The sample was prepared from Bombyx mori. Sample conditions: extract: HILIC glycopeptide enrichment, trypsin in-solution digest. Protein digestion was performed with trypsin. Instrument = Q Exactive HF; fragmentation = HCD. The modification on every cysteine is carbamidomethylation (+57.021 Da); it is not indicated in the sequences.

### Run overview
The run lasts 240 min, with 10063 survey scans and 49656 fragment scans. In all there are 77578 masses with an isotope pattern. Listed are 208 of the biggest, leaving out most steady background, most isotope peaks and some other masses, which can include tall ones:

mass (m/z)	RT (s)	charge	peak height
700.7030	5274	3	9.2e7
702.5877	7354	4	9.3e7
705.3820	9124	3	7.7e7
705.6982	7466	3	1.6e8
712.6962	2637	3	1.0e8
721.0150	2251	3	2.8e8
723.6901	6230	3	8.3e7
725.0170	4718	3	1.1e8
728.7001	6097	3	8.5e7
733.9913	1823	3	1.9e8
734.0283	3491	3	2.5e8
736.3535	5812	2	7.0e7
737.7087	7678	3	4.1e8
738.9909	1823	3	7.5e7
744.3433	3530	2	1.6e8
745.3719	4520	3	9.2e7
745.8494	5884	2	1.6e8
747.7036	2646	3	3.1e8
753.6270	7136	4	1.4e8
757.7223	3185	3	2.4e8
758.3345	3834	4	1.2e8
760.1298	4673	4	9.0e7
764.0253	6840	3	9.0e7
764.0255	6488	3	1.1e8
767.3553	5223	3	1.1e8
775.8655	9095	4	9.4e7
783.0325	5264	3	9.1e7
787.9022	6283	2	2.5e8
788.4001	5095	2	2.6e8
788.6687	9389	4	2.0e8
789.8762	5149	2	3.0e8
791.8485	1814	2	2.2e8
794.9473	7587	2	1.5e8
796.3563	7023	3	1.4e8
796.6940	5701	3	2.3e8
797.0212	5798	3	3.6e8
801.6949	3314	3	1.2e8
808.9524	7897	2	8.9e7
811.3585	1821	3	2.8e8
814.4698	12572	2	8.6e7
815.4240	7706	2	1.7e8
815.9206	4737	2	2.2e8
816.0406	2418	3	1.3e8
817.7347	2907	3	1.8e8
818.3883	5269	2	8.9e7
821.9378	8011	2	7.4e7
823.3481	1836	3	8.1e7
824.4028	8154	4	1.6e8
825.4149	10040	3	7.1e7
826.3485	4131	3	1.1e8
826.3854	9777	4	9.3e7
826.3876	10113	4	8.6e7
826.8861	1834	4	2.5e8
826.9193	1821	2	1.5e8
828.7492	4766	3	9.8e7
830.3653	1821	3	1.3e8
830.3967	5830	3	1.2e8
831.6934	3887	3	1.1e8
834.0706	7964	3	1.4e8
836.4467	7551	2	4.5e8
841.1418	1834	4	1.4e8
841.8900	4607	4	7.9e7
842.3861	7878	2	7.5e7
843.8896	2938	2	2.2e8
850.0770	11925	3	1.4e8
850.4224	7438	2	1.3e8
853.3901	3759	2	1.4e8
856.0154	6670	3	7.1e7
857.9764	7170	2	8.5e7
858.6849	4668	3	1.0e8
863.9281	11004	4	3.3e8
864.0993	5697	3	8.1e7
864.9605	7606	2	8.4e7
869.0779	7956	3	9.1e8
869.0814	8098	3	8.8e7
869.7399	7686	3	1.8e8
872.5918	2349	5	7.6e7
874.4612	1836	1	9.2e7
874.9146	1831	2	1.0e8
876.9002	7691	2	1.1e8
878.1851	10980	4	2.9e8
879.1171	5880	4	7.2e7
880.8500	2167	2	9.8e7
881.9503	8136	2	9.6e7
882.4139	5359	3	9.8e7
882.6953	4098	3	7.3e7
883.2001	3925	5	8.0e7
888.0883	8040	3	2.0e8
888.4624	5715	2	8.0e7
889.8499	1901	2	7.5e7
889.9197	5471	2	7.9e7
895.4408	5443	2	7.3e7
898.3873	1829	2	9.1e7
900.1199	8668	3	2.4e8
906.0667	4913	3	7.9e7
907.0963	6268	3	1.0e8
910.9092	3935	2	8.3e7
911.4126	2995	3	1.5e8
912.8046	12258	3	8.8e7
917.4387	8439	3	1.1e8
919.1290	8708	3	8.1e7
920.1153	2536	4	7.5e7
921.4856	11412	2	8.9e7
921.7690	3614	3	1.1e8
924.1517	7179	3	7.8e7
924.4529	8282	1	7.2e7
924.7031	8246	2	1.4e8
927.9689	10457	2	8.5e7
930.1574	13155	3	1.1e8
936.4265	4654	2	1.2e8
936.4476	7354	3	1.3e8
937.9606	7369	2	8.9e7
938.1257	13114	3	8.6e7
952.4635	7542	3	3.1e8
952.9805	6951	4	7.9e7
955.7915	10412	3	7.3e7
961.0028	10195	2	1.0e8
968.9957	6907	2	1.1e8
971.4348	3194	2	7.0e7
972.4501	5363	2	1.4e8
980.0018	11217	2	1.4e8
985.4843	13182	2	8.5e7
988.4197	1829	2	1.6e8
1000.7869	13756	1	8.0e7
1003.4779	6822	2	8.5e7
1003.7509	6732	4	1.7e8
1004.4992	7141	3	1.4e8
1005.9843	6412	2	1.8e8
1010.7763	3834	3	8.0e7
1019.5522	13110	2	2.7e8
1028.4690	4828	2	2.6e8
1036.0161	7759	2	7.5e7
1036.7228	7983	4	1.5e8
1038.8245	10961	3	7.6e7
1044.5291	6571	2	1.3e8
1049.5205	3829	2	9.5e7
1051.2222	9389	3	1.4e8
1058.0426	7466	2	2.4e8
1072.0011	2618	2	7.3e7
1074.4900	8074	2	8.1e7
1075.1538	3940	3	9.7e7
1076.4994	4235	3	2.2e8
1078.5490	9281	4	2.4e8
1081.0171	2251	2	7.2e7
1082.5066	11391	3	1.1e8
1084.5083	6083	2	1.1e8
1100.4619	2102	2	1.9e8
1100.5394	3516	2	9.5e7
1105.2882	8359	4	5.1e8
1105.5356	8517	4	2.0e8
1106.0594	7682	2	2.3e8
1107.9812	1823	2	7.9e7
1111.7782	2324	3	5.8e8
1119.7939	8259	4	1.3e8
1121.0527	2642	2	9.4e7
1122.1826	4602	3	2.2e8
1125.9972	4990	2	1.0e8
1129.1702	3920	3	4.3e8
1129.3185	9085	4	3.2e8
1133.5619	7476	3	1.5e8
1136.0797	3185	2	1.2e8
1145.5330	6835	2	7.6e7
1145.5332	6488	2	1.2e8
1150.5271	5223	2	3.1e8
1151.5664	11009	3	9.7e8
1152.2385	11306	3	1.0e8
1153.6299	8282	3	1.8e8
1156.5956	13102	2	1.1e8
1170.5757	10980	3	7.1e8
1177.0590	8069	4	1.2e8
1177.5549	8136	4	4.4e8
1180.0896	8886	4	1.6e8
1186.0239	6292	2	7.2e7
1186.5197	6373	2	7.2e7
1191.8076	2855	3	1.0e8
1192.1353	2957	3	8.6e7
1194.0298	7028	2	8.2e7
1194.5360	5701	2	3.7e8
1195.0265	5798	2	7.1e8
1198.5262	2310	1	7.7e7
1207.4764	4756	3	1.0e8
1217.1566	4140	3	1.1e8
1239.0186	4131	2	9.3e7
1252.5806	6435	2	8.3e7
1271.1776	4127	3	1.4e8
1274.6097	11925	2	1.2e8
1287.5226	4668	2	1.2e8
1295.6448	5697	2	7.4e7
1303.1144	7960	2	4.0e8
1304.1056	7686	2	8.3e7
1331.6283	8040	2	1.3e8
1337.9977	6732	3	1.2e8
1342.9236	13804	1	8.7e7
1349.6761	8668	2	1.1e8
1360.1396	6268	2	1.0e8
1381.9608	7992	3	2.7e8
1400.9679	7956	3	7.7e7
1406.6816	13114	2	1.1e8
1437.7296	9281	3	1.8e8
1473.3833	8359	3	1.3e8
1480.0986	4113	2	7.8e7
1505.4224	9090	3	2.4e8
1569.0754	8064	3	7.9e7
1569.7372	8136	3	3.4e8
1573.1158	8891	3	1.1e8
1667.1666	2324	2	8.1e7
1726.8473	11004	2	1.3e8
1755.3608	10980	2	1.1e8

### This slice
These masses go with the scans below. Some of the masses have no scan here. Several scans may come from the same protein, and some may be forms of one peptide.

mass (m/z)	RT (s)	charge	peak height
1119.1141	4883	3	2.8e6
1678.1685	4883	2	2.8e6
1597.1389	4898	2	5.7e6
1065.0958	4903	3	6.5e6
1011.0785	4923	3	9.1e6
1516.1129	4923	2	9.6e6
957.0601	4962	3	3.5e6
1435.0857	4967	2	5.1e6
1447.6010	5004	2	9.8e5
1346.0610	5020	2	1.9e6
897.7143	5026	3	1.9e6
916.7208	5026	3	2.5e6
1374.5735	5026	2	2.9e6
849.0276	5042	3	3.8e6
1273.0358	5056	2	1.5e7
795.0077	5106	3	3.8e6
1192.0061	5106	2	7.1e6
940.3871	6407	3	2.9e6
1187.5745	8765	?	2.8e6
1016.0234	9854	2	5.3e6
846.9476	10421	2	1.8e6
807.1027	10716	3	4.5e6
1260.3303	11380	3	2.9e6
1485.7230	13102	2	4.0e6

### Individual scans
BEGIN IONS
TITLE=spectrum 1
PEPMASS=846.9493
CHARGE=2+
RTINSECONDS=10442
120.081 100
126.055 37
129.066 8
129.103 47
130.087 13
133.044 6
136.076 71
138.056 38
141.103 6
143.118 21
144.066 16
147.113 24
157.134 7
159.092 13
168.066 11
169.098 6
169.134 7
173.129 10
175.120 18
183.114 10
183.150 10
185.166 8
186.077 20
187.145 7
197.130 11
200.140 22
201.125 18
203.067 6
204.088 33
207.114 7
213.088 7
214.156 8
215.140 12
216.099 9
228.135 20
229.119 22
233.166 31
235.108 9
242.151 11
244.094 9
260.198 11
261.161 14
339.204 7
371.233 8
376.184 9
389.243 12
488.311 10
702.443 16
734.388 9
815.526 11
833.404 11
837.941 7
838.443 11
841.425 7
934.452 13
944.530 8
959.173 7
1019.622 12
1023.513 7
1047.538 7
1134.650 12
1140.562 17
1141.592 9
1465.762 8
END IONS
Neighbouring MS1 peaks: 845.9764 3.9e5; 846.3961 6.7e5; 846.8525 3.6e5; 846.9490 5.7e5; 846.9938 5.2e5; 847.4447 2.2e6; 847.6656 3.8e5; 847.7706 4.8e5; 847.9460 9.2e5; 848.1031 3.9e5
Sequence: IDSDQDGFITLVELK
ID confidence: 99%
Not ruled out: nothing close
Identified fragments: immonium F at 120.081, y(1)-H2O at 129.103, y(1)-NH3 at 130.087, y(1) at 147.113, a(2) at 201.125, b(2) at 229.119, y(2) at 260.198, y(3)-H2O at 371.233, y(3) at 389.243, y(4) at 488.311, y(6) at 702.443, y(7) at 815.526, precursor-H2O(2+) at 837.941, precursor-H2O(2+)+i at 838.443, y(9) at 1019.622, y(10) at 1134.650

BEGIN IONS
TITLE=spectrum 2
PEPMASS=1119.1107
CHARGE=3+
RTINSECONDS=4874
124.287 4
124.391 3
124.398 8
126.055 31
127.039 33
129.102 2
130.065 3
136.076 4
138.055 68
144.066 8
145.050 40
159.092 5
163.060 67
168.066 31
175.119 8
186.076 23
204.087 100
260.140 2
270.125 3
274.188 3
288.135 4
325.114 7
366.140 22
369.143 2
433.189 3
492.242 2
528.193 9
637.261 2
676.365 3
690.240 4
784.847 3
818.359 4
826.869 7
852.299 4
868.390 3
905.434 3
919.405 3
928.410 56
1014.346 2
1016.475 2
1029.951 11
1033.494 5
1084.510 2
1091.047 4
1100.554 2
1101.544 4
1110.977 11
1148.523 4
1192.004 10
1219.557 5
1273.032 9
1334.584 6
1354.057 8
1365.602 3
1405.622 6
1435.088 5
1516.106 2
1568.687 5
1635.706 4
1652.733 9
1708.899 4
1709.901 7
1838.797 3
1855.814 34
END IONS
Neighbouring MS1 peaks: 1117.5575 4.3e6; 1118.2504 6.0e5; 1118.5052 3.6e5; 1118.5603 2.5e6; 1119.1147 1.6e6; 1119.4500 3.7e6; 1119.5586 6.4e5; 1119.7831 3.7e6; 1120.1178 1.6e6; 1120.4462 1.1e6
Sequence: WTYADADQNDALN[Glycan:HexNAc2Hex8]R
ID confidence: 90%
Not ruled out: nothing close
Identified fragments: immonium Y at 136.076, HexNAc fragment oxonium at 138.055, HexNAc fragment oxonium at 144.066, immonium W at 159.092, HexNAc-2H2O oxonium at 168.066, y(1) at 175.119, HexNAc-H2O oxonium at 186.076, HexNAc oxonium at 204.087, a(2) at 260.140, b(2)-H2O at 270.125, b(2) at 288.135, HexHexNAc oxonium at 366.140, b(3)-H2O at 433.189, Hex2HexNAc oxonium at 528.193, b(5) at 637.261, Y0(2+) at 826.869, y(8)-NH3 at 928.410, y(9) at 1016.475, Y2(2+) at 1029.951, Y3(2+) at 1110.977, Y4(2+) at 1192.004, Y5(2+) at 1273.032, y(12) at 1365.602, Y0 at 1652.733, Y1 at 1855.814

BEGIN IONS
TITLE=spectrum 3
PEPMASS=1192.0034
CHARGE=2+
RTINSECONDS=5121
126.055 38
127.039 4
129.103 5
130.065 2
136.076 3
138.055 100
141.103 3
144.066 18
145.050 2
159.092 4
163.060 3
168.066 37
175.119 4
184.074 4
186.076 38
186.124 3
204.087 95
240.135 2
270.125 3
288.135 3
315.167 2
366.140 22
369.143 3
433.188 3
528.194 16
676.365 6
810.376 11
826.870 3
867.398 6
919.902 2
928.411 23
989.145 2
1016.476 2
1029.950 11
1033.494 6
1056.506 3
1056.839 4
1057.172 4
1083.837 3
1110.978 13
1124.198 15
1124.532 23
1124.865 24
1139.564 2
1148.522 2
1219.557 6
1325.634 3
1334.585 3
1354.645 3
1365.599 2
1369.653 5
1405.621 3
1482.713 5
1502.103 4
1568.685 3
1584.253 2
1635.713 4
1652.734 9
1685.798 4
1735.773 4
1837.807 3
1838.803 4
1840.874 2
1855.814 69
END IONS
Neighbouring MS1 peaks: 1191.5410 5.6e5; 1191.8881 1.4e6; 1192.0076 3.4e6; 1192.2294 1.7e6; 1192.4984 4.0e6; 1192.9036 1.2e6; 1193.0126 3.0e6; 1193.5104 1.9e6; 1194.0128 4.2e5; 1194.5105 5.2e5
Sequence: WTYADADQNDALN[Glycan:HexNAc2Hex2]R
ID confidence: 90%
Not ruled out: nothing close
Identified fragments: immonium Y at 136.076, HexNAc fragment oxonium at 138.055, HexNAc fragment oxonium at 144.066, immonium W at 159.092, HexNAc-2H2O oxonium at 168.066, y(1) at 175.119, HexNAc-H2O oxonium at 186.076, HexNAc oxonium at 204.087, b(2)-H2O at 270.125, b(2) at 288.135, HexHexNAc oxonium at 366.140, b(3)-H2O at 433.188, Hex2HexNAc oxonium at 528.194, Y0(2+) at 826.870, y(8)-NH3 at 928.411, y(9) at 1016.476, Y2(2+) at 1029.950, Y3(2+) at 1110.978, y(12) at 1365.599, Y0 at 1652.734, Y1 at 1855.814

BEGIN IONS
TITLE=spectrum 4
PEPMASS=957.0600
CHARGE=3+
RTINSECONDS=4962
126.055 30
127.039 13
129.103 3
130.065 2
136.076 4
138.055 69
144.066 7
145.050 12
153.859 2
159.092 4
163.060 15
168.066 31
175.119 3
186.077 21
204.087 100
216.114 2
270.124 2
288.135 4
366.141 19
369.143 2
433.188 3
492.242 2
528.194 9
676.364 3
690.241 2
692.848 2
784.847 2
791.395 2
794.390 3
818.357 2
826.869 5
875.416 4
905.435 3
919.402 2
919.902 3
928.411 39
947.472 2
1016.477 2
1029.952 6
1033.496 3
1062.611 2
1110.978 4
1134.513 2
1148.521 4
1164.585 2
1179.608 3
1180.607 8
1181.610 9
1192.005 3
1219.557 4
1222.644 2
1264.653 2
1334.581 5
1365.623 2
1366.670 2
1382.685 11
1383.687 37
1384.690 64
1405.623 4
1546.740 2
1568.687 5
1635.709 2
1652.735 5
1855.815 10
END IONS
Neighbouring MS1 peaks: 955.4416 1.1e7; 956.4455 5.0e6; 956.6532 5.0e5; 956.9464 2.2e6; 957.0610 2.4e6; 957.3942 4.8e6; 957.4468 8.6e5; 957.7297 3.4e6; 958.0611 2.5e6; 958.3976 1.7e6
Sequence: WTYADADQNDALN[Glycan:HexNAc2Hex5]R
ID confidence: 90%
Not ruled out: nothing close
Identified fragments: immonium Y at 136.076, HexNAc fragment oxonium at 138.055, HexNAc fragment oxonium at 144.066, immonium W at 159.092, HexNAc-2H2O oxonium at 168.066, y(1) at 175.119, HexNAc-H2O oxonium at 186.077, HexNAc oxonium at 204.087, b(2)-H2O at 270.124, b(2) at 288.135, HexHexNAc oxonium at 366.141, b(3)-H2O at 433.188, Hex2HexNAc oxonium at 528.194, Y0(2+) at 826.869, y(8)-NH3 at 928.411, y(9) at 1016.477, Y2(2+) at 1029.952, Y3(2+) at 1110.978, Y4(2+) at 1192.005, y(12) at 1365.623, Y0 at 1652.735, Y1 at 1855.815

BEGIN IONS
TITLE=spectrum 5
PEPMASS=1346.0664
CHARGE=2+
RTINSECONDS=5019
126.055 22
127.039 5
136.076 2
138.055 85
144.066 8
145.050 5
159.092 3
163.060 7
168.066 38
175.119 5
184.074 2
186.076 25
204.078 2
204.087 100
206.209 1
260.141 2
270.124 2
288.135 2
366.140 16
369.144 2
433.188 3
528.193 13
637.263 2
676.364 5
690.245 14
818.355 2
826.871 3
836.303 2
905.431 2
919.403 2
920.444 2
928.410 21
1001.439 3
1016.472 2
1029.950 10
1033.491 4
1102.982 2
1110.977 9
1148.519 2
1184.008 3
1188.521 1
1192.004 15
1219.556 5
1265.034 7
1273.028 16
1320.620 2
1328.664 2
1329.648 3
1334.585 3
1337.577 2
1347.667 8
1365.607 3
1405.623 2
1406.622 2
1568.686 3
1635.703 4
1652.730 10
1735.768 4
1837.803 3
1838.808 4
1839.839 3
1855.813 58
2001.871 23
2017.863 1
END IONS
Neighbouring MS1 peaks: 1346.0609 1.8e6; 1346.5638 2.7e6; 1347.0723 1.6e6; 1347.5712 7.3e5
Sequence: WTYADADQNDALNR plus an N-glycan near 1038 Da; its composition is open
ID confidence: 90%
Not ruled out: nothing close
Identified fragments: immonium Y at 136.076, HexNAc fragment oxonium at 138.055, HexNAc fragment oxonium at 144.066, immonium W at 159.092, HexNAc-2H2O oxonium at 168.066, y(1) at 175.119, HexNAc-H2O oxonium at 186.076, HexNAc oxonium at 204.087, a(2) at 260.141, b(2)-H2O at 270.124, b(2) at 288.135, HexHexNAc oxonium at 366.140, b(3)-H2O at 433.188, Hex2HexNAc oxonium at 528.193, b(5) at 637.263, Y0(2+) at 826.871, y(8)-NH3 at 928.410, Y1+Fuc(2+) at 1001.439, y(9) at 1016.472, Y2(2+) at 1029.950, Y2+Fuc(2+) at 1102.982, Y3(2+) at 1110.977, Y4(2+) at 1192.004, Y5(2+) at 1273.028, y(12) at 1365.607, Y0 at 1652.730, Y1 at 1855.813, Y1+Fuc at 2001.871

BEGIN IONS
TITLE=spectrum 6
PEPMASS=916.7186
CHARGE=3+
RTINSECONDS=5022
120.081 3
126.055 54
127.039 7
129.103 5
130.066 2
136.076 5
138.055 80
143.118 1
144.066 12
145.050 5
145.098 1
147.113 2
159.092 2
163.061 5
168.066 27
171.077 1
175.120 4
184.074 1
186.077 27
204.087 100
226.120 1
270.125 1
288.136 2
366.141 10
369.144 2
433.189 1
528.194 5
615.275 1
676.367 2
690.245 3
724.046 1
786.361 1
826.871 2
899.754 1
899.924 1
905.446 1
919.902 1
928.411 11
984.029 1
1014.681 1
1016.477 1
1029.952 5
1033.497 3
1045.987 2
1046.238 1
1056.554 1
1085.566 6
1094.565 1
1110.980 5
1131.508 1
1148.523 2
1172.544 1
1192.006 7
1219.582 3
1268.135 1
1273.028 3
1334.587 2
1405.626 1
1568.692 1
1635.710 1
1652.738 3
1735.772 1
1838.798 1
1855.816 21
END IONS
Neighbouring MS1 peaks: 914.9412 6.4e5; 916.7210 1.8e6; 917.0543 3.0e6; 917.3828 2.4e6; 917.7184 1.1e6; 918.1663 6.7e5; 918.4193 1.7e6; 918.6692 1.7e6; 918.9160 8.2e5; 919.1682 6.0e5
Sequence: WTYADADQNDALN[Glycan:HexNAc3Hex3]R
ID confidence: 90%
Not ruled out: nothing close
Identified fragments: immonium Y at 136.076, HexNAc fragment oxonium at 138.055, HexNAc fragment oxonium at 144.066, immonium W at 159.092, HexNAc-2H2O oxonium at 168.066, y(1) at 175.120, HexNAc-H2O oxonium at 186.077, HexNAc oxonium at 204.087, b(2)-H2O at 270.125, b(2) at 288.136, HexHexNAc oxonium at 366.141, b(3)-H2O at 433.189, Hex2HexNAc oxonium at 528.194, Y0(2+) at 826.871, y(8)-NH3 at 928.411, y(9) at 1016.477, Y2(2+) at 1029.952, Y3(2+) at 1110.980, y(10) at 1131.508, Y4(2+) at 1192.006, Y5(2+) at 1273.028, Y0 at 1652.738, Y1 at 1855.816

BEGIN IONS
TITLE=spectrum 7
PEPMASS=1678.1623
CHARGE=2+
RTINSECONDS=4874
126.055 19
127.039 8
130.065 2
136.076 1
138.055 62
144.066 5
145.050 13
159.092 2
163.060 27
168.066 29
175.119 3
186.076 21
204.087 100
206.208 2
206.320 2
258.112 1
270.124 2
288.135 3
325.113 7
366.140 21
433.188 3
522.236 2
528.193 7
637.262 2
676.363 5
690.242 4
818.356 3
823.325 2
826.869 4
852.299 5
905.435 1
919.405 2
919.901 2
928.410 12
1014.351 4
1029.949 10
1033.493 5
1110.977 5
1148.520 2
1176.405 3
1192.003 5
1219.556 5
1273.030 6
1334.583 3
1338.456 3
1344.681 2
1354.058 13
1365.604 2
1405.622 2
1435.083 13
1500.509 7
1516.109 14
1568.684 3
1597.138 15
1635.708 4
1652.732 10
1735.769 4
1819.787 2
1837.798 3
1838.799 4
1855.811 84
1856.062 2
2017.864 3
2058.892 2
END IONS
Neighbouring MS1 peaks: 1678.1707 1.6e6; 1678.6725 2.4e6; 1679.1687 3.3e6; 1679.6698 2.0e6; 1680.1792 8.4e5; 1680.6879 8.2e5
Sequence: WTYADADQNDALN[Glycan:HexNAc2Hex8]R
ID confidence: 90%
Not ruled out: nothing close
Identified fragments: immonium Y at 136.076, HexNAc fragment oxonium at 138.055, HexNAc fragment oxonium at 144.066, immonium W at 159.092, HexNAc-2H2O oxonium at 168.066, y(1) at 175.119, HexNAc-H2O oxonium at 186.076, HexNAc oxonium at 204.087, b(2)-H2O at 270.124, b(2) at 288.135, HexHexNAc oxonium at 366.140, b(3)-H2O at 433.188, b(4) at 522.236, Hex2HexNAc oxonium at 528.193, b(5) at 637.262, b(7) at 823.325, Y0(2+) at 826.869, y(8)-NH3 at 928.410, Y2(2+) at 1029.949, Y3(2+) at 1110.977, Y4(2+) at 1192.003, Y5(2+) at 1273.030, y(12) at 1365.604, Y0 at 1652.732, Y1 at 1855.811, Y2 at 2058.892

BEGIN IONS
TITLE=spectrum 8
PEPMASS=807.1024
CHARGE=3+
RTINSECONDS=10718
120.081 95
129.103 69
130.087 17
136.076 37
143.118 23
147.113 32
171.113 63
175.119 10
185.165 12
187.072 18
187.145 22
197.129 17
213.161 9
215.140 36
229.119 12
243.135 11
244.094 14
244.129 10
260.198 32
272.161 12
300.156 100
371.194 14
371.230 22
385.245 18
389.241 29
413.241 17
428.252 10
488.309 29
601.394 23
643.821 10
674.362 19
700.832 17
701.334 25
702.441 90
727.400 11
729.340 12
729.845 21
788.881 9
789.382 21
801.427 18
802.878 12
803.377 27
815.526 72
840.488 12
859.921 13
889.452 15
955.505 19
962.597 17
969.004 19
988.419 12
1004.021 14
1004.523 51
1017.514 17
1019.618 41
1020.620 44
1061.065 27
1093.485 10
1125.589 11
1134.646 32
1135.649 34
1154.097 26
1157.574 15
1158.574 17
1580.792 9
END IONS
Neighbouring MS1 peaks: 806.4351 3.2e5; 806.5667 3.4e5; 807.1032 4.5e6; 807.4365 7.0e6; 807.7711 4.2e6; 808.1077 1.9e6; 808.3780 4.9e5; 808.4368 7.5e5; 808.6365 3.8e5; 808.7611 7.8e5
Against scan 1, the neutral mass is about 726.40 Da heavier. The peaks in common include that scan's y(1), y(2), y(3), y(4), y(6), y(7), y(9) and y(10). Moved by the same mass: that scan's b(2) to 955.505 (b(9) here).
Sequence: LGEIADKIDSDQDGFITLVELK
ID confidence: 99%
Not ruled out: nothing close
Identified fragments: immonium F at 120.081, y(1)-H2O at 129.103, y(1)-NH3 at 130.087, a(2) at 143.118, y(1) at 147.113, b(2) at 171.113, int(LV-CO) at 185.165, int(GE) at 187.072, int(IT-CO) at 187.145, int(IT-H2O) at 197.129, int(LV) at 213.161, int(IT) at 215.140, int(ID) at 229.119, int(EI) at 243.135, int(DQ) at 244.094, int(DK) at 244.129, y(2) at 260.198, a(3) at 272.161, b(3) at 300.156, int(GEIA) at 371.194, y(3)-H2O at 371.230, a(4) at 385.245, y(3) at 389.241, b(4) at 413.241, int(IADK) at 428.252, y(4) at 488.309, y(5) at 601.394, b(13)(2+) at 700.832, b(13)(2+)+i at 701.334, y(6) at 702.441, b(7) at 727.400, b(14)(2+) at 729.340, b(14)(2+)+i at 729.845, b(15)(2+) at 802.878, y(7) at 815.526, b(8) at 840.488, b(9) at 955.505, y(8) at 962.597, y(18)(2+) at 1004.021, y(9) at 1019.618, y(9)+i at 1020.620, y(10) at 1134.646, y(10)+i at 1135.649, b(11) at 1157.574, b(11)+i at 1158.574

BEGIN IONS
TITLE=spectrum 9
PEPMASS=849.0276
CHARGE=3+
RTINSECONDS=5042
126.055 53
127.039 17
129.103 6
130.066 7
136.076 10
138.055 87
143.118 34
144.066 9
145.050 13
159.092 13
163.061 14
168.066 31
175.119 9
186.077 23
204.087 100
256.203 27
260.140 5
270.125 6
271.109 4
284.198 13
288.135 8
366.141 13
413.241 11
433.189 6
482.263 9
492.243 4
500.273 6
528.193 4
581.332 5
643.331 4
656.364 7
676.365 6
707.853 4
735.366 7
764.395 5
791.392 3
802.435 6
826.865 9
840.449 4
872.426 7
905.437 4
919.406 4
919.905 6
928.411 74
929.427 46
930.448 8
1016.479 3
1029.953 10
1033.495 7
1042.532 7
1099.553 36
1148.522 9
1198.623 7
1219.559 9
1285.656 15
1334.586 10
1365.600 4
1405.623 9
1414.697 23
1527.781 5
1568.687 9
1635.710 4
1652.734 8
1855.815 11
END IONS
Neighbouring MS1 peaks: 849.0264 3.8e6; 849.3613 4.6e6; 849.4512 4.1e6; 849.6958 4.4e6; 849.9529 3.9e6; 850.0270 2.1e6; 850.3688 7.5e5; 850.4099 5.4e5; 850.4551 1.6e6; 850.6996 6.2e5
Sequence: WTYADADQNDALNR plus an N-glycan near 892 Da; its composition is open
ID confidence: 90%
Not ruled out: nothing close
Identified fragments: immonium Y at 136.076, HexNAc fragment oxonium at 138.055, HexNAc fragment oxonium at 144.066, immonium W at 159.092, HexNAc-2H2O oxonium at 168.066, y(1) at 175.119, HexNAc-H2O oxonium at 186.077, HexNAc oxonium at 204.087, a(2) at 260.140, b(2)-H2O at 270.125, b(2) at 288.135, HexHexNAc oxonium at 366.141, b(3)-H2O at 433.189, Hex2HexNAc oxonium at 528.193, Y0(2+) at 826.865, y(8)-NH3 at 928.411, y(9) at 1016.479, Y2(2+) at 1029.953, y(12) at 1365.600, Y0 at 1652.734, Y1 at 1855.815

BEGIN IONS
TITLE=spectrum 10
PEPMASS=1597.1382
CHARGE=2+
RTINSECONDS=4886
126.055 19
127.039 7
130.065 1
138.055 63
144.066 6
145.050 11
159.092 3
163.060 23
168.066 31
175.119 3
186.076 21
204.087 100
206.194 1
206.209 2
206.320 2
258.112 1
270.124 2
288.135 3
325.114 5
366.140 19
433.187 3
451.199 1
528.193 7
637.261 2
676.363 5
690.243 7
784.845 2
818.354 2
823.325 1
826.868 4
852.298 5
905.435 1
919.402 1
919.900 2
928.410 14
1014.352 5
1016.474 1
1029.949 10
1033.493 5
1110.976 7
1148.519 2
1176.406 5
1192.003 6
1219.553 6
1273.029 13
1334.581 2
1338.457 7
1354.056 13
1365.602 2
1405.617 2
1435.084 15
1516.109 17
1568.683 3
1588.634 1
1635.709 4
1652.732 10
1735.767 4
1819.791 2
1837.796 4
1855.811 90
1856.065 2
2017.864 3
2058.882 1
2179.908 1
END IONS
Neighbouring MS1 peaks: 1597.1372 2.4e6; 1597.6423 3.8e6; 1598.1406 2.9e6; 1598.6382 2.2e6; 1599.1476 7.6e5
Sequence: WTYADADQNDALN[Glycan:HexNAc2Hex7]R
ID confidence: 90%
Not ruled out: nothing close
Identified fragments: HexNAc fragment oxonium at 138.055, HexNAc fragment oxonium at 144.066, immonium W at 159.092, HexNAc-2H2O oxonium at 168.066, y(1) at 175.119, HexNAc-H2O oxonium at 186.076, HexNAc oxonium at 204.087, b(2)-H2O at 270.124, b(2) at 288.135, HexHexNAc oxonium at 366.140, b(3)-H2O at 433.187, b(3) at 451.199, Hex2HexNAc oxonium at 528.193, b(5) at 637.261, b(7) at 823.325, Y0(2+) at 826.868, y(8)-NH3 at 928.410, y(9) at 1016.474, Y2(2+) at 1029.949, Y3(2+) at 1110.976, Y4(2+) at 1192.003, Y5(2+) at 1273.029, y(12) at 1365.602, Y0 at 1652.732, Y1 at 1855.811, Y2 at 2058.882

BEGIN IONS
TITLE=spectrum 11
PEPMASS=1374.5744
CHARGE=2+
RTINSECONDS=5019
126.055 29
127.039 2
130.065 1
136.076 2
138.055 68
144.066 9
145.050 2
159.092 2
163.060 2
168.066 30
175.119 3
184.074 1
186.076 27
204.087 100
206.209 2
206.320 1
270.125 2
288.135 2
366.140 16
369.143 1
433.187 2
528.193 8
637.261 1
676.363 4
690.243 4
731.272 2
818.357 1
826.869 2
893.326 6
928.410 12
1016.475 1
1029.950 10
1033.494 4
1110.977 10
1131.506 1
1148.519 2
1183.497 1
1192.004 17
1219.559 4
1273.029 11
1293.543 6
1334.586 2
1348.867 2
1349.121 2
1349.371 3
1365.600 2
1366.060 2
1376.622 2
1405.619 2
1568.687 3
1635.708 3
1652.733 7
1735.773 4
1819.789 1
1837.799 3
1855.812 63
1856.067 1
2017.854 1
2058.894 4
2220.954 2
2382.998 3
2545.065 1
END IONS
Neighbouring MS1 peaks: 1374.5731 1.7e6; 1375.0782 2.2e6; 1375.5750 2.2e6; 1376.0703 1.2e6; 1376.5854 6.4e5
Sequence: WTYADADQNDALN[Glycan:HexNAc3Hex3]R
ID confidence: 90%
Not ruled out: nothing close
Identified fragments: immonium Y at 136.076, HexNAc fragment oxonium at 138.055, HexNAc fragment oxonium at 144.066, immonium W at 159.092, HexNAc-2H2O oxonium at 168.066, y(1) at 175.119, HexNAc-H2O oxonium at 186.076, HexNAc oxonium at 204.087, b(2)-H2O at 270.125, b(2) at 288.135, HexHexNAc oxonium at 366.140, b(3)-H2O at 433.187, Hex2HexNAc oxonium at 528.193, b(5) at 637.261, Y0(2+) at 826.869, y(8)-NH3 at 928.410, y(9) at 1016.475, Y2(2+) at 1029.950, Y3(2+) at 1110.977, y(10) at 1131.506, Y4(2+) at 1192.004, Y5(2+) at 1273.029, y(12) at 1365.600, Y0 at 1652.733, Y1 at 1855.812, Y2 at 2058.894, Y3 at 2220.954, Y4 at 2382.998, Y5 at 2545.065

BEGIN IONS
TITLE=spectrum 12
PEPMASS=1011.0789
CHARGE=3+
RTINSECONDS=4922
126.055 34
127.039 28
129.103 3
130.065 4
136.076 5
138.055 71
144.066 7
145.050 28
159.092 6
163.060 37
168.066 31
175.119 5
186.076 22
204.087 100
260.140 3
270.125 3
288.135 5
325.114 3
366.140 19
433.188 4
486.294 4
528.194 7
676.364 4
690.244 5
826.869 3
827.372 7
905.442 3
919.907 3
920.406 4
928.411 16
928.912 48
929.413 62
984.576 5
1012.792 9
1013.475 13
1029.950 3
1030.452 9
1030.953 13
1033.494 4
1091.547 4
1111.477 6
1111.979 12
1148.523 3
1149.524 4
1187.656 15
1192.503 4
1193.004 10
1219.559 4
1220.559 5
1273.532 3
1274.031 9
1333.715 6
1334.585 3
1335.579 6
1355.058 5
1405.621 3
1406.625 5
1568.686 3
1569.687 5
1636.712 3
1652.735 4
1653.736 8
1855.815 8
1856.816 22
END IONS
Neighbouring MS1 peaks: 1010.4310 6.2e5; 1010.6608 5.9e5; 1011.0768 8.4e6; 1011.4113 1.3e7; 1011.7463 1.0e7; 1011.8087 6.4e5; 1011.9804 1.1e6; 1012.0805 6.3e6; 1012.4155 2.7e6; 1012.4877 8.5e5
Sequence: no peptide assigned

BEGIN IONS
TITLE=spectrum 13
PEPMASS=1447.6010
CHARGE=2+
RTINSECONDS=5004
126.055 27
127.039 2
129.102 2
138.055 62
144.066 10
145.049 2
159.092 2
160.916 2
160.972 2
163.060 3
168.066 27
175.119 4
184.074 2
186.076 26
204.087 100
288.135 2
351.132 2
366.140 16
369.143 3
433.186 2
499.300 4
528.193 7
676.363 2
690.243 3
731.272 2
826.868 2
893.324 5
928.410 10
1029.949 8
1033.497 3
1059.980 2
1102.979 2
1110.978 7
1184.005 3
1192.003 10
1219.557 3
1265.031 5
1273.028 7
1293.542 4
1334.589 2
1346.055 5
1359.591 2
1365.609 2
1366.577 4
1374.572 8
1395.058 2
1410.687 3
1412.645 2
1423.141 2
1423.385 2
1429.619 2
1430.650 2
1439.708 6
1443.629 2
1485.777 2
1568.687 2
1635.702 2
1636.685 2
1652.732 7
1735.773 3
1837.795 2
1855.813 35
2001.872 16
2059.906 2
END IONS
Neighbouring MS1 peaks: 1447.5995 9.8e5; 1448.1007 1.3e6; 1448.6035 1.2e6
Sequence: unknown

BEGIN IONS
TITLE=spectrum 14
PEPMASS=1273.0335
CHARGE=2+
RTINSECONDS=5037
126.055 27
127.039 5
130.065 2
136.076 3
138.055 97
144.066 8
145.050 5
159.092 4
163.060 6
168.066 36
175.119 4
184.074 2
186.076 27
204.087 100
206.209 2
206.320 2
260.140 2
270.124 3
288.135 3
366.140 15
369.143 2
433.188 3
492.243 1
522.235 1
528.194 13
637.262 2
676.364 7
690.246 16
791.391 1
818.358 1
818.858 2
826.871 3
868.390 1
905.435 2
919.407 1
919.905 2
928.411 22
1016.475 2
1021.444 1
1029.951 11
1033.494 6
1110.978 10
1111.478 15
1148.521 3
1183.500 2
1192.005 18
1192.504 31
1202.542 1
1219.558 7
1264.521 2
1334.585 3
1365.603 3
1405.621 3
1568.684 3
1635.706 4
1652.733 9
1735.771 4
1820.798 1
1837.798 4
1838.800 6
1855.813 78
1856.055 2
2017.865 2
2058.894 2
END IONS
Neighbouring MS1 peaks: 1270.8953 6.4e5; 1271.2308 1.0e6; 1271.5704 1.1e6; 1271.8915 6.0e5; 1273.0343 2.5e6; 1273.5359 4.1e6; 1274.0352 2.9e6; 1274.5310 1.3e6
Sequence: WTYADADQNDALN[Glycan:HexNAc2Hex3]R
ID confidence: 90%
Not ruled out: nothing close
Identified fragments: immonium Y at 136.076, HexNAc fragment oxonium at 138.055, HexNAc fragment oxonium at 144.066, immonium W at 159.092, HexNAc-2H2O oxonium at 168.066, y(1) at 175.119, HexNAc-H2O oxonium at 186.076, HexNAc oxonium at 204.087, a(2) at 260.140, b(2)-H2O at 270.124, b(2) at 288.135, HexHexNAc oxonium at 366.140, b(3)-H2O at 433.188, b(4) at 522.235, Hex2HexNAc oxonium at 528.194, b(5) at 637.262, Y0(2+) at 826.871, y(8)-NH3 at 928.411, y(9) at 1016.475, Y2(2+) at 1029.951, Y3(2+) at 1110.978, Y3(2+)+i at 1111.478, Y4(2+) at 1192.005, Y4(2+)+i at 1192.504, y(11) at 1202.542, y(12) at 1365.603, Y0 at 1652.733, Y1 at 1855.813, Y2 at 2058.894

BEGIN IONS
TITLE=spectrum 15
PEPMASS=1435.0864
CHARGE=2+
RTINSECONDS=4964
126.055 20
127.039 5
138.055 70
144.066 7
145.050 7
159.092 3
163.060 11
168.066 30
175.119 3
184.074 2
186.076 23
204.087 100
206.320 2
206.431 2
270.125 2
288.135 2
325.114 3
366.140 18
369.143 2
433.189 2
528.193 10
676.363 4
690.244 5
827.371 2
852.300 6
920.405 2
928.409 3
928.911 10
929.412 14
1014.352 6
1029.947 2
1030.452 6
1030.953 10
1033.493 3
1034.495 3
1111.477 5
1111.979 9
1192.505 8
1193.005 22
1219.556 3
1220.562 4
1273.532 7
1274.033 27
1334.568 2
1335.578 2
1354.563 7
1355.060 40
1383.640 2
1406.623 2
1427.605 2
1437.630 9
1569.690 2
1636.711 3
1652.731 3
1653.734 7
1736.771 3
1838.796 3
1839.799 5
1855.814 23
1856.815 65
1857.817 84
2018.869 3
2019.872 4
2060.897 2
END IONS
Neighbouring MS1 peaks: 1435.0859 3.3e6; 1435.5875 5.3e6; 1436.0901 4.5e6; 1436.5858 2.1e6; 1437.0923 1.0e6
Sequence: no peptide assigned

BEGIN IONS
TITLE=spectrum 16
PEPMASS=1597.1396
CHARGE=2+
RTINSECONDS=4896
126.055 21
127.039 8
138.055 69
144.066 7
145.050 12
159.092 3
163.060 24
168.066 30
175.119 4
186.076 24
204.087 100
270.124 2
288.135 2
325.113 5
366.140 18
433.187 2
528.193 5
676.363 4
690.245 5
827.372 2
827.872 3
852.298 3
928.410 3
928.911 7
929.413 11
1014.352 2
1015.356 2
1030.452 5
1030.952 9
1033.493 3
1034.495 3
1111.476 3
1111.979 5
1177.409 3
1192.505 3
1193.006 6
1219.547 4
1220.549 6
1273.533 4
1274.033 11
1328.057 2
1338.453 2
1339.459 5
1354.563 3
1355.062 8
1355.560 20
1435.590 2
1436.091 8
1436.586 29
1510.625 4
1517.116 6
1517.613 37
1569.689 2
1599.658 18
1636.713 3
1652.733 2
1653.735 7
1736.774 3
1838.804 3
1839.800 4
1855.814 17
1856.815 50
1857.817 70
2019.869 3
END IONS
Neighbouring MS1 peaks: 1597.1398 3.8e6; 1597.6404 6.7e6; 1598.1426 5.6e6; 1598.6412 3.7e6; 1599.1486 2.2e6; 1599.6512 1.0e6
Sequence: unknown

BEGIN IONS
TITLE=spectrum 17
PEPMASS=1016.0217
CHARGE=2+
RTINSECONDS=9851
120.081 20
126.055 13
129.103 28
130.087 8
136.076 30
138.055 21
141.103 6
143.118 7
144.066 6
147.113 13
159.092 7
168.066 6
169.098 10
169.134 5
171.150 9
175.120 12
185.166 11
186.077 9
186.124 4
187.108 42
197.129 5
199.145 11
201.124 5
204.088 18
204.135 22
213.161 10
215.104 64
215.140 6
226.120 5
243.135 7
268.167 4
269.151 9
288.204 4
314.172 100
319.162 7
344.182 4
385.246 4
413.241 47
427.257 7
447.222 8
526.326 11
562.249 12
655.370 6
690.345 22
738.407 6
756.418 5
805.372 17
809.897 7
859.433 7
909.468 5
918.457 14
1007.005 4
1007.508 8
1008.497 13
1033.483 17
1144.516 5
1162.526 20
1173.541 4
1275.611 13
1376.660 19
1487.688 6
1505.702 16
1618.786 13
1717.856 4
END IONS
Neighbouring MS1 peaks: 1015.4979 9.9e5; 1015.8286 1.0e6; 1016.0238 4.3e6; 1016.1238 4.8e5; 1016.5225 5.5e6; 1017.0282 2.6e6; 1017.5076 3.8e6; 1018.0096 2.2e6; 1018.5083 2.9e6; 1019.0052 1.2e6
Sequence: DVVVLETLEDIDKDQDGK
ID confidence: 99%
Not ruled out: nothing close
Identified fragments: y(1)-H2O at 129.103, y(1)-NH3 at 130.087, y(1) at 147.113, int(VV-CO) at 171.150, int(VL-CO) at 185.166, y(2)-H2O at 186.124, a(2) at 187.108, int(TL-H2O) at 197.129, int(VV) at 199.145, y(2) at 204.135, int(VL) at 213.161, b(2) at 215.104, int(TL) at 215.140, int(LE) at 243.135, b(3) at 314.172, y(3) at 319.162, int(LET) at 344.182, a(4) at 385.246, b(4) at 413.241, y(4) at 447.222, b(5) at 526.326, y(5) at 562.249, b(6) at 655.370, y(6) at 690.345, b(7)-H2O at 738.407, b(7) at 756.418, y(7) at 805.372, y(14)(2+) at 809.897, y(15)(2+) at 859.433, y(8) at 918.457, precursor-H2O(2+) at 1007.005, precursor-NH3(2+) at 1007.508, y(9) at 1033.483, y(10)-H2O at 1144.516, y(10) at 1162.526, y(11) at 1275.611, y(12) at 1376.660, y(13)-H2O at 1487.688, y(13) at 1505.702, y(14) at 1618.786, y(15) at 1717.856

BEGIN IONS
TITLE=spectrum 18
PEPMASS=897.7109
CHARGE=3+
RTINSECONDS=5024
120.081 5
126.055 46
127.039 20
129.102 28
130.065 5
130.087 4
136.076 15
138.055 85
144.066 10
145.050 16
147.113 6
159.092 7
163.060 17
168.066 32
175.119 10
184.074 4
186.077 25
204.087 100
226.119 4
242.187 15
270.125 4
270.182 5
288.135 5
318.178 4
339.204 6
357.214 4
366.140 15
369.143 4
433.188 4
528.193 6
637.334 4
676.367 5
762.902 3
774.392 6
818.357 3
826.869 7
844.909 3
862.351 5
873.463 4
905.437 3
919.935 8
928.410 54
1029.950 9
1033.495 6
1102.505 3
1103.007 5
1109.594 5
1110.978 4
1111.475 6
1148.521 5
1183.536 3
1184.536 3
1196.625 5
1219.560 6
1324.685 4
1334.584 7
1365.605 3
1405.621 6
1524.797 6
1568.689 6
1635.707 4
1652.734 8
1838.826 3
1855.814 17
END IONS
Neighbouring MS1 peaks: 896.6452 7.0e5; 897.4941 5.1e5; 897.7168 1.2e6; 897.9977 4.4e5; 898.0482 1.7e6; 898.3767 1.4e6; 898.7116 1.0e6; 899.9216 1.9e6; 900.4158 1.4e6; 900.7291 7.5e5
Sequence: unknown

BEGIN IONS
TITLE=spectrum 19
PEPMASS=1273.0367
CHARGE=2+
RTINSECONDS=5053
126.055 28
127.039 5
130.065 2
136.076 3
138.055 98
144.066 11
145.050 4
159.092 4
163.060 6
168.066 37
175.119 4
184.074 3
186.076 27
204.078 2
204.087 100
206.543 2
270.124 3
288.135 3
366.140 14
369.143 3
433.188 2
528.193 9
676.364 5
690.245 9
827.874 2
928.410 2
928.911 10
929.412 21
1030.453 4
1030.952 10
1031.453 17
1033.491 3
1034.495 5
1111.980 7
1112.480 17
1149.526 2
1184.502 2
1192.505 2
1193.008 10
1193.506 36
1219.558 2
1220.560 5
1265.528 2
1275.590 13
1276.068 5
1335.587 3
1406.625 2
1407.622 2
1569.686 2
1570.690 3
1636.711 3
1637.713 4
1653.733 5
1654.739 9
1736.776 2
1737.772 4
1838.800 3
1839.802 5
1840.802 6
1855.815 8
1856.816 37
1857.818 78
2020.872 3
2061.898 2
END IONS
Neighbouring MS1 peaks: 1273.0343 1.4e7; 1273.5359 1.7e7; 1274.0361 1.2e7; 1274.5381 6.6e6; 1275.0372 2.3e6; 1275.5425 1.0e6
Sequence: unknown

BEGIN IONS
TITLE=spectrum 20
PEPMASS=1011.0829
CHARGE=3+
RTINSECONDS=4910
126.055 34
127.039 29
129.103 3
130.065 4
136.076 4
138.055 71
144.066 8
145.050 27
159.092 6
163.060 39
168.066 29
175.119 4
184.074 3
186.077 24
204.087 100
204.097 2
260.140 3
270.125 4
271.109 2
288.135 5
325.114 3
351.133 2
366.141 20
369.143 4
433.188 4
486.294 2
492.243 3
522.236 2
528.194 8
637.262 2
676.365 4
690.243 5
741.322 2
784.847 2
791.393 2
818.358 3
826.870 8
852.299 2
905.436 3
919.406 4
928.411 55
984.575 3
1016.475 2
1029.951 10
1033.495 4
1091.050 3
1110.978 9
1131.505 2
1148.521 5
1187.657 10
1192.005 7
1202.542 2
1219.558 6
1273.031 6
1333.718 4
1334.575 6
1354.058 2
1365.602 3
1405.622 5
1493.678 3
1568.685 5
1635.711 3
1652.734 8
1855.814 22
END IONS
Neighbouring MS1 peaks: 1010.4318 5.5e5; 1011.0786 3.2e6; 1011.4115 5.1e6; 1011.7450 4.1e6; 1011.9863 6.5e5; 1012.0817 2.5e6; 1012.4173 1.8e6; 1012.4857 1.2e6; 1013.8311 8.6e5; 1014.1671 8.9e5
Sequence: WTYADADQNDALNR plus an N-glycan near 1379 Da; its composition is open
ID confidence: 90%
Not ruled out: nothing close
Identified fragments: immonium Y at 136.076, HexNAc fragment oxonium at 138.055, HexNAc fragment oxonium at 144.066, immonium W at 159.092, HexNAc-2H2O oxonium at 168.066, y(1) at 175.119, HexNAc-H2O oxonium at 186.077, HexNAc oxonium at 204.087, a(2) at 260.140, b(2)-H2O at 270.125, b(2) at 288.135, HexHexNAc oxonium at 366.141, b(3)-H2O at 433.188, b(4) at 522.236, Hex2HexNAc oxonium at 528.194, b(5) at 637.262, Y0(2+) at 826.870, y(8)-NH3 at 928.411, y(9) at 1016.475, Y2(2+) at 1029.951, Y3(2+) at 1110.978, y(10) at 1131.505, Y4(2+) at 1192.005, y(11) at 1202.542, Y5(2+) at 1273.031, y(12) at 1365.602, Y0 at 1652.734, Y1 at 1855.814

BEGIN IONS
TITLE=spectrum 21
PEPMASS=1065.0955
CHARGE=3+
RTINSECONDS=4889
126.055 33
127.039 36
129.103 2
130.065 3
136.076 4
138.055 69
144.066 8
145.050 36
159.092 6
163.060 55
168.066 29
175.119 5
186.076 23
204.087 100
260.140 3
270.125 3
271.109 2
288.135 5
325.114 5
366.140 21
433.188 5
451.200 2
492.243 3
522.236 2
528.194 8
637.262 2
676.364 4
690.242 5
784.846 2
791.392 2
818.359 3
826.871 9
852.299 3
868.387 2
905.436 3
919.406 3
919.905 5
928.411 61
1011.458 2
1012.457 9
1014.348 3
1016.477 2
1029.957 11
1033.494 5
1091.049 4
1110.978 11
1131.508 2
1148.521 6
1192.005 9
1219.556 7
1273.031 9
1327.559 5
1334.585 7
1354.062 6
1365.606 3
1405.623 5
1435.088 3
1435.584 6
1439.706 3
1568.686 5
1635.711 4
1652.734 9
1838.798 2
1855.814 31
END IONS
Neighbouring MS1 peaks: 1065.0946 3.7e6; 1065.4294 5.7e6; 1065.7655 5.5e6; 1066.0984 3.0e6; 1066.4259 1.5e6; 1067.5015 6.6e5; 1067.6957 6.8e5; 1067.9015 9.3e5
Sequence: WTYADADQNDALN[Glycan:HexNAc2Hex7]R
ID confidence: 90%
Not ruled out: nothing close
Identified fragments: immonium Y at 136.076, HexNAc fragment oxonium at 138.055, HexNAc fragment oxonium at 144.066, immonium W at 159.092, HexNAc-2H2O oxonium at 168.066, y(1) at 175.119, HexNAc-H2O oxonium at 186.076, HexNAc oxonium at 204.087, a(2) at 260.140, b(2)-H2O at 270.125, b(2) at 288.135, HexHexNAc oxonium at 366.140, b(3)-H2O at 433.188, b(3) at 451.200, b(4) at 522.236, Hex2HexNAc oxonium at 528.194, b(5) at 637.262, Y0(2+) at 826.871, y(8)-NH3 at 928.411, y(9) at 1016.477, Y2(2+) at 1029.957, Y3(2+) at 1110.978, y(10) at 1131.508, Y4(2+) at 1192.005, Y5(2+) at 1273.031, y(12) at 1365.606, Y0 at 1652.734, Y1 at 1855.814

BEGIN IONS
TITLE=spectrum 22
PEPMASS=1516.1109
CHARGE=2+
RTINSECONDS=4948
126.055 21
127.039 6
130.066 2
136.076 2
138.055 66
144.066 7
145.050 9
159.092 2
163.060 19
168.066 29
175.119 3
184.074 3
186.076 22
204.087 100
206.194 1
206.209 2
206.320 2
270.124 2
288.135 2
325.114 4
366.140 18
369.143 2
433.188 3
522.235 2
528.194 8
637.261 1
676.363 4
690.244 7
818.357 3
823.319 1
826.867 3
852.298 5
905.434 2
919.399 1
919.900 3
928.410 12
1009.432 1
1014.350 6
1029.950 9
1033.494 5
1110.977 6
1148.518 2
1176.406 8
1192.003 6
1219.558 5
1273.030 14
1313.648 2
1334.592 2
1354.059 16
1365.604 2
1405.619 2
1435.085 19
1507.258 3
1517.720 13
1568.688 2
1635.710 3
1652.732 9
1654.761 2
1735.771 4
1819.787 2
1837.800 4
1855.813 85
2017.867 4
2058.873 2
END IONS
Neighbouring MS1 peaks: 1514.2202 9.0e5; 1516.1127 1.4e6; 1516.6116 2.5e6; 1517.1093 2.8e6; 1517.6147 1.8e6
Sequence: WTYADADQNDALN[Glycan:HexNAc2Hex6]R
ID confidence: 90%
Not ruled out: nothing close
Identified fragments: immonium Y at 136.076, HexNAc fragment oxonium at 138.055, HexNAc fragment oxonium at 144.066, immonium W at 159.092, HexNAc-2H2O oxonium at 168.066, y(1) at 175.119, HexNAc-H2O oxonium at 186.076, HexNAc oxonium at 204.087, b(2)-H2O at 270.124, b(2) at 288.135, HexHexNAc oxonium at 366.140, b(3)-H2O at 433.188, b(4) at 522.235, Hex2HexNAc oxonium at 528.194, b(5) at 637.261, b(7) at 823.319, Y0(2+) at 826.867, y(8)-NH3 at 928.410, Y2(2+) at 1029.950, Y3(2+) at 1110.977, Y4(2+) at 1192.003, Y5(2+) at 1273.030, y(12) at 1365.604, Y0 at 1652.732, Y1 at 1855.813, Y2 at 2058.873

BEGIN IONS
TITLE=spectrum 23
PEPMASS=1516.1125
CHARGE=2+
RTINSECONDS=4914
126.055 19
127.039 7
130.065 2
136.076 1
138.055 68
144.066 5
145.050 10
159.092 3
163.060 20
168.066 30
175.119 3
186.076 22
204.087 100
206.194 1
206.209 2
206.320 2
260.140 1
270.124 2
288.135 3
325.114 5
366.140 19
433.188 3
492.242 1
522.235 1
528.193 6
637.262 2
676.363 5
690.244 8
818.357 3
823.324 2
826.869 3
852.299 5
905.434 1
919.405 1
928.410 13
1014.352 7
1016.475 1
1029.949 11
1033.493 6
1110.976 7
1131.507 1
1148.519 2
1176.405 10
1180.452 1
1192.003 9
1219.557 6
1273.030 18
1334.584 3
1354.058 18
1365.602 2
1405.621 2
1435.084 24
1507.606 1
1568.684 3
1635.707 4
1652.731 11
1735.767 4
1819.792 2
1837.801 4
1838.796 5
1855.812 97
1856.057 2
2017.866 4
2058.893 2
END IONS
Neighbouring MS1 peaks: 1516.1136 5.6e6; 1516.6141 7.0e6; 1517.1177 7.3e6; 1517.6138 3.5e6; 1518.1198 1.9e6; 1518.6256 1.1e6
Sequence: WTYADADQNDALN[Glycan:HexNAc2Hex6]R
ID confidence: 90%
Not ruled out: nothing close
Identified fragments: immonium Y at 136.076, HexNAc fragment oxonium at 138.055, HexNAc fragment oxonium at 144.066, immonium W at 159.092, HexNAc-2H2O oxonium at 168.066, y(1) at 175.119, HexNAc-H2O oxonium at 186.076, HexNAc oxonium at 204.087, a(2) at 260.140, b(2)-H2O at 270.124, b(2) at 288.135, HexHexNAc oxonium at 366.140, b(3)-H2O at 433.188, b(4) at 522.235, Hex2HexNAc oxonium at 528.193, b(5) at 637.262, b(7) at 823.324, Y0(2+) at 826.869, y(8)-NH3 at 928.410, y(9) at 1016.475, Y2(2+) at 1029.949, Y3(2+) at 1110.976, y(10) at 1131.507, b(10) at 1180.452, Y4(2+) at 1192.003, Y5(2+) at 1273.030, y(12) at 1365.602, Y0 at 1652.731, Y1 at 1855.812, Y2 at 2058.893

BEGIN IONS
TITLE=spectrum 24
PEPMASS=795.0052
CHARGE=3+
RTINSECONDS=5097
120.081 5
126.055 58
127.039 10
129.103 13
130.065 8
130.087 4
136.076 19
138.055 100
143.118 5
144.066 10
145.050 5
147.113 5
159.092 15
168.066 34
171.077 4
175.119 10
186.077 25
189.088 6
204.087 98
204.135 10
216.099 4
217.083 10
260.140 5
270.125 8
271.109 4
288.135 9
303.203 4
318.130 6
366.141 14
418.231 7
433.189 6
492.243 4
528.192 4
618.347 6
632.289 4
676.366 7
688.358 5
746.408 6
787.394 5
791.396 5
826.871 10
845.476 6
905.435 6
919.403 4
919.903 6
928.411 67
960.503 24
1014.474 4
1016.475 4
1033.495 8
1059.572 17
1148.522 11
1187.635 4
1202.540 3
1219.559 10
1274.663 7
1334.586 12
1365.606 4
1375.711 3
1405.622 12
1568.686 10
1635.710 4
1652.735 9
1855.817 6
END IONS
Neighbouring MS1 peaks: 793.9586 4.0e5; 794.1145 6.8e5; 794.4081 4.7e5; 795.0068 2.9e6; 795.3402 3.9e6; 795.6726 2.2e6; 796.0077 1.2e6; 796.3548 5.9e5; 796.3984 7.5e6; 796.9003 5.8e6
Sequence: WTYADADQNDALN[Glycan:HexNAc2Hex2]R
ID confidence: 90%
Not ruled out: nothing close
Identified fragments: immonium Y at 136.076, HexNAc fragment oxonium at 138.055, HexNAc fragment oxonium at 144.066, immonium W at 159.092, HexNAc-2H2O oxonium at 168.066, y(1) at 175.119, HexNAc-H2O oxonium at 186.077, HexNAc oxonium at 204.087, a(2) at 260.140, b(2)-H2O at 270.125, b(2) at 288.135, HexHexNAc oxonium at 366.141, b(3)-H2O at 433.189, Hex2HexNAc oxonium at 528.192, Y0(2+) at 826.871, y(8)-NH3 at 928.411, y(9) at 1016.475, y(11) at 1202.540, y(12) at 1365.606, Y0 at 1652.735, Y1 at 1855.817

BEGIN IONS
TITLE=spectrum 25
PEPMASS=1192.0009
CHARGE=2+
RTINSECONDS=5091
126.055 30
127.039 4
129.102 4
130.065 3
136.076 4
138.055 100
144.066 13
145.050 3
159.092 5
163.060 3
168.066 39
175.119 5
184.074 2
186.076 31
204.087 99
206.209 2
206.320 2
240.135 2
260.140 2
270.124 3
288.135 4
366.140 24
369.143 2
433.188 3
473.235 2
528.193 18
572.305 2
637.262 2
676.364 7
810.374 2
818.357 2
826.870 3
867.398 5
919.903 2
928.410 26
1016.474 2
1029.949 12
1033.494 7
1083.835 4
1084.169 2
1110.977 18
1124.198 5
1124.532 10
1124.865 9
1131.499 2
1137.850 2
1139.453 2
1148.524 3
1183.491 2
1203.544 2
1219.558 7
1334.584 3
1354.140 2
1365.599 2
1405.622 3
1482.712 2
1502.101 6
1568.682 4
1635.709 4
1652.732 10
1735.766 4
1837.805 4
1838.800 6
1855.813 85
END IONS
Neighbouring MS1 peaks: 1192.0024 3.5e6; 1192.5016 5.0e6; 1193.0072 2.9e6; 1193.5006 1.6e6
Sequence: WTYADADQNDALN[Glycan:HexNAc2Hex2]R
ID confidence: 90%
Not ruled out: nothing close
Identified fragments: immonium Y at 136.076, HexNAc fragment oxonium at 138.055, HexNAc fragment oxonium at 144.066, immonium W at 159.092, HexNAc-2H2O oxonium at 168.066, y(1) at 175.119, HexNAc-H2O oxonium at 186.076, HexNAc oxonium at 204.087, a(2) at 260.140, b(2)-H2O at 270.124, b(2) at 288.135, HexHexNAc oxonium at 366.140, b(3)-H2O at 433.188, Hex2HexNAc oxonium at 528.193, b(5) at 637.262, Y0(2+) at 826.870, y(8)-NH3 at 928.410, y(9) at 1016.474, Y2(2+) at 1029.949, Y3(2+) at 1110.977, y(10) at 1131.499, y(12) at 1365.599, Y0 at 1652.732, Y1 at 1855.813

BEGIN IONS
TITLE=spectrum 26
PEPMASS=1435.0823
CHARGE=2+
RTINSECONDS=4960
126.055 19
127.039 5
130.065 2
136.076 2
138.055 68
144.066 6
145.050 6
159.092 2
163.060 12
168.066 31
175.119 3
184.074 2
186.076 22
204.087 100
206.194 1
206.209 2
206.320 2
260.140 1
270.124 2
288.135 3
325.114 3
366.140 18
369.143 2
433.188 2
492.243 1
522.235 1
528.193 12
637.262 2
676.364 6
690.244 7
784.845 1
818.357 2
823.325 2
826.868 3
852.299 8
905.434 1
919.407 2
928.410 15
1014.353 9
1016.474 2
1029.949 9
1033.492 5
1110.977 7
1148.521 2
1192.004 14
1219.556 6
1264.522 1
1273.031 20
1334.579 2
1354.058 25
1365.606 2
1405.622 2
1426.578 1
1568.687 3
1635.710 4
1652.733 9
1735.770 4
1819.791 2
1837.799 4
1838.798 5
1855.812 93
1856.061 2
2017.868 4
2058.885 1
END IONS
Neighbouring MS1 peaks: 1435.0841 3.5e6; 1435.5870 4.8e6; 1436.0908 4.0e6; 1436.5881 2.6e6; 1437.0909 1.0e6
Sequence: WTYADADQNDALN[Glycan:HexNAc2Hex5]R
ID confidence: 90%
Not ruled out: nothing close
Identified fragments: immonium Y at 136.076, HexNAc fragment oxonium at 138.055, HexNAc fragment oxonium at 144.066, immonium W at 159.092, HexNAc-2H2O oxonium at 168.066, y(1) at 175.119, HexNAc-H2O oxonium at 186.076, HexNAc oxonium at 204.087, a(2) at 260.140, b(2)-H2O at 270.124, b(2) at 288.135, HexHexNAc oxonium at 366.140, b(3)-H2O at 433.188, b(4) at 522.235, Hex2HexNAc oxonium at 528.193, b(5) at 637.262, b(7) at 823.325, Y0(2+) at 826.868, y(8)-NH3 at 928.410, y(9) at 1016.474, Y2(2+) at 1029.949, Y3(2+) at 1110.977, Y4(2+) at 1192.004, Y5(2+) at 1273.031, y(12) at 1365.606, Y0 at 1652.733, Y1 at 1855.812, Y2 at 2058.885

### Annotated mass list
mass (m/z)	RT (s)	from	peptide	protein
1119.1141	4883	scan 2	WTYADADQNDALN[Glycan:HexNAc2Hex8]R	Reticulocalbin-3 (G9FL14)
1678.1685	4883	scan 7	WTYADADQNDALN[Glycan:HexNAc2Hex8]R	Reticulocalbin-3 (G9FL14)
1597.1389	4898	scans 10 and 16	WTYADADQNDALN[Glycan:HexNAc2Hex7]R	Reticulocalbin-3 (G9FL14)
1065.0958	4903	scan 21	WTYADADQNDALN[Glycan:HexNAc2Hex7]R	Reticulocalbin-3 (G9FL14)
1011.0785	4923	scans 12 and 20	WTYADADQNDALNR plus an N-glycan near 1379 Da; its composition is open	Reticulocalbin-3 (G9FL14)
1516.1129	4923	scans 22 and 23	WTYADADQNDALN[Glycan:HexNAc2Hex6]R	Reticulocalbin-3 (G9FL14)
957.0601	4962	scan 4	WTYADADQNDALN[Glycan:HexNAc2Hex5]R	Reticulocalbin-3 (G9FL14)
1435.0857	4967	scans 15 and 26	WTYADADQNDALN[Glycan:HexNAc2Hex5]R	Reticulocalbin-3 (G9FL14)
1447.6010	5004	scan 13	unknown	-
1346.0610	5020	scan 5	WTYADADQNDALNR, glycosylated (about 1038 Da of glycan, composition uncertain)	Reticulocalbin-3 (G9FL14)
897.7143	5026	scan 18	unknown	-
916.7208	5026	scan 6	WTYADADQNDALN[Glycan:HexNAc3Hex3]R	Reticulocalbin-3 (G9FL14)
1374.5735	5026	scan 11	WTYADADQNDALN[Glycan:HexNAc3Hex3]R	Reticulocalbin-3 (G9FL14)
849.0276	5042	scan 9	WTYADADQNDALNR, glycosylated (about 892 Da of glycan, composition uncertain)	Reticulocalbin-3 (G9FL14)
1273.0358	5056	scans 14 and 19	WTYADADQNDALN[Glycan:HexNAc2Hex3]R	Reticulocalbin-3 (G9FL14)
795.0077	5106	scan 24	WTYADADQNDALN[Glycan:HexNAc2Hex2]R	Reticulocalbin-3 (G9FL14)
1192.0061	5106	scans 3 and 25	WTYADADQNDALN[Glycan:HexNAc2Hex2]R	Reticulocalbin-3 (G9FL14)
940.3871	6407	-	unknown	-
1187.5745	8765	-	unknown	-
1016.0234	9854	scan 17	DVVVLETLEDIDKDQDGK	Reticulocalbin-3 (G9FL14)
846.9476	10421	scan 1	IDSDQDGFITLVELK	Reticulocalbin-3 (G9FL14)
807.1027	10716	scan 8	LGEIADKIDSDQDGFITLVELK	Reticulocalbin-3 (G9FL14)
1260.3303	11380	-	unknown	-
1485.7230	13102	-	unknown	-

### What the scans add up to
- Scans 1, 2, 3, 4, 5, 6, 7, 8, 9, 10, 11, 14, 17, 20, 21, 22, 23, 24, 25 and 26: 4 peptides of Reticulocalbin-3 (LOC692759, G9FL14). These scans cover residues 72-93, 165-178 and 195-212 of its 322 residues.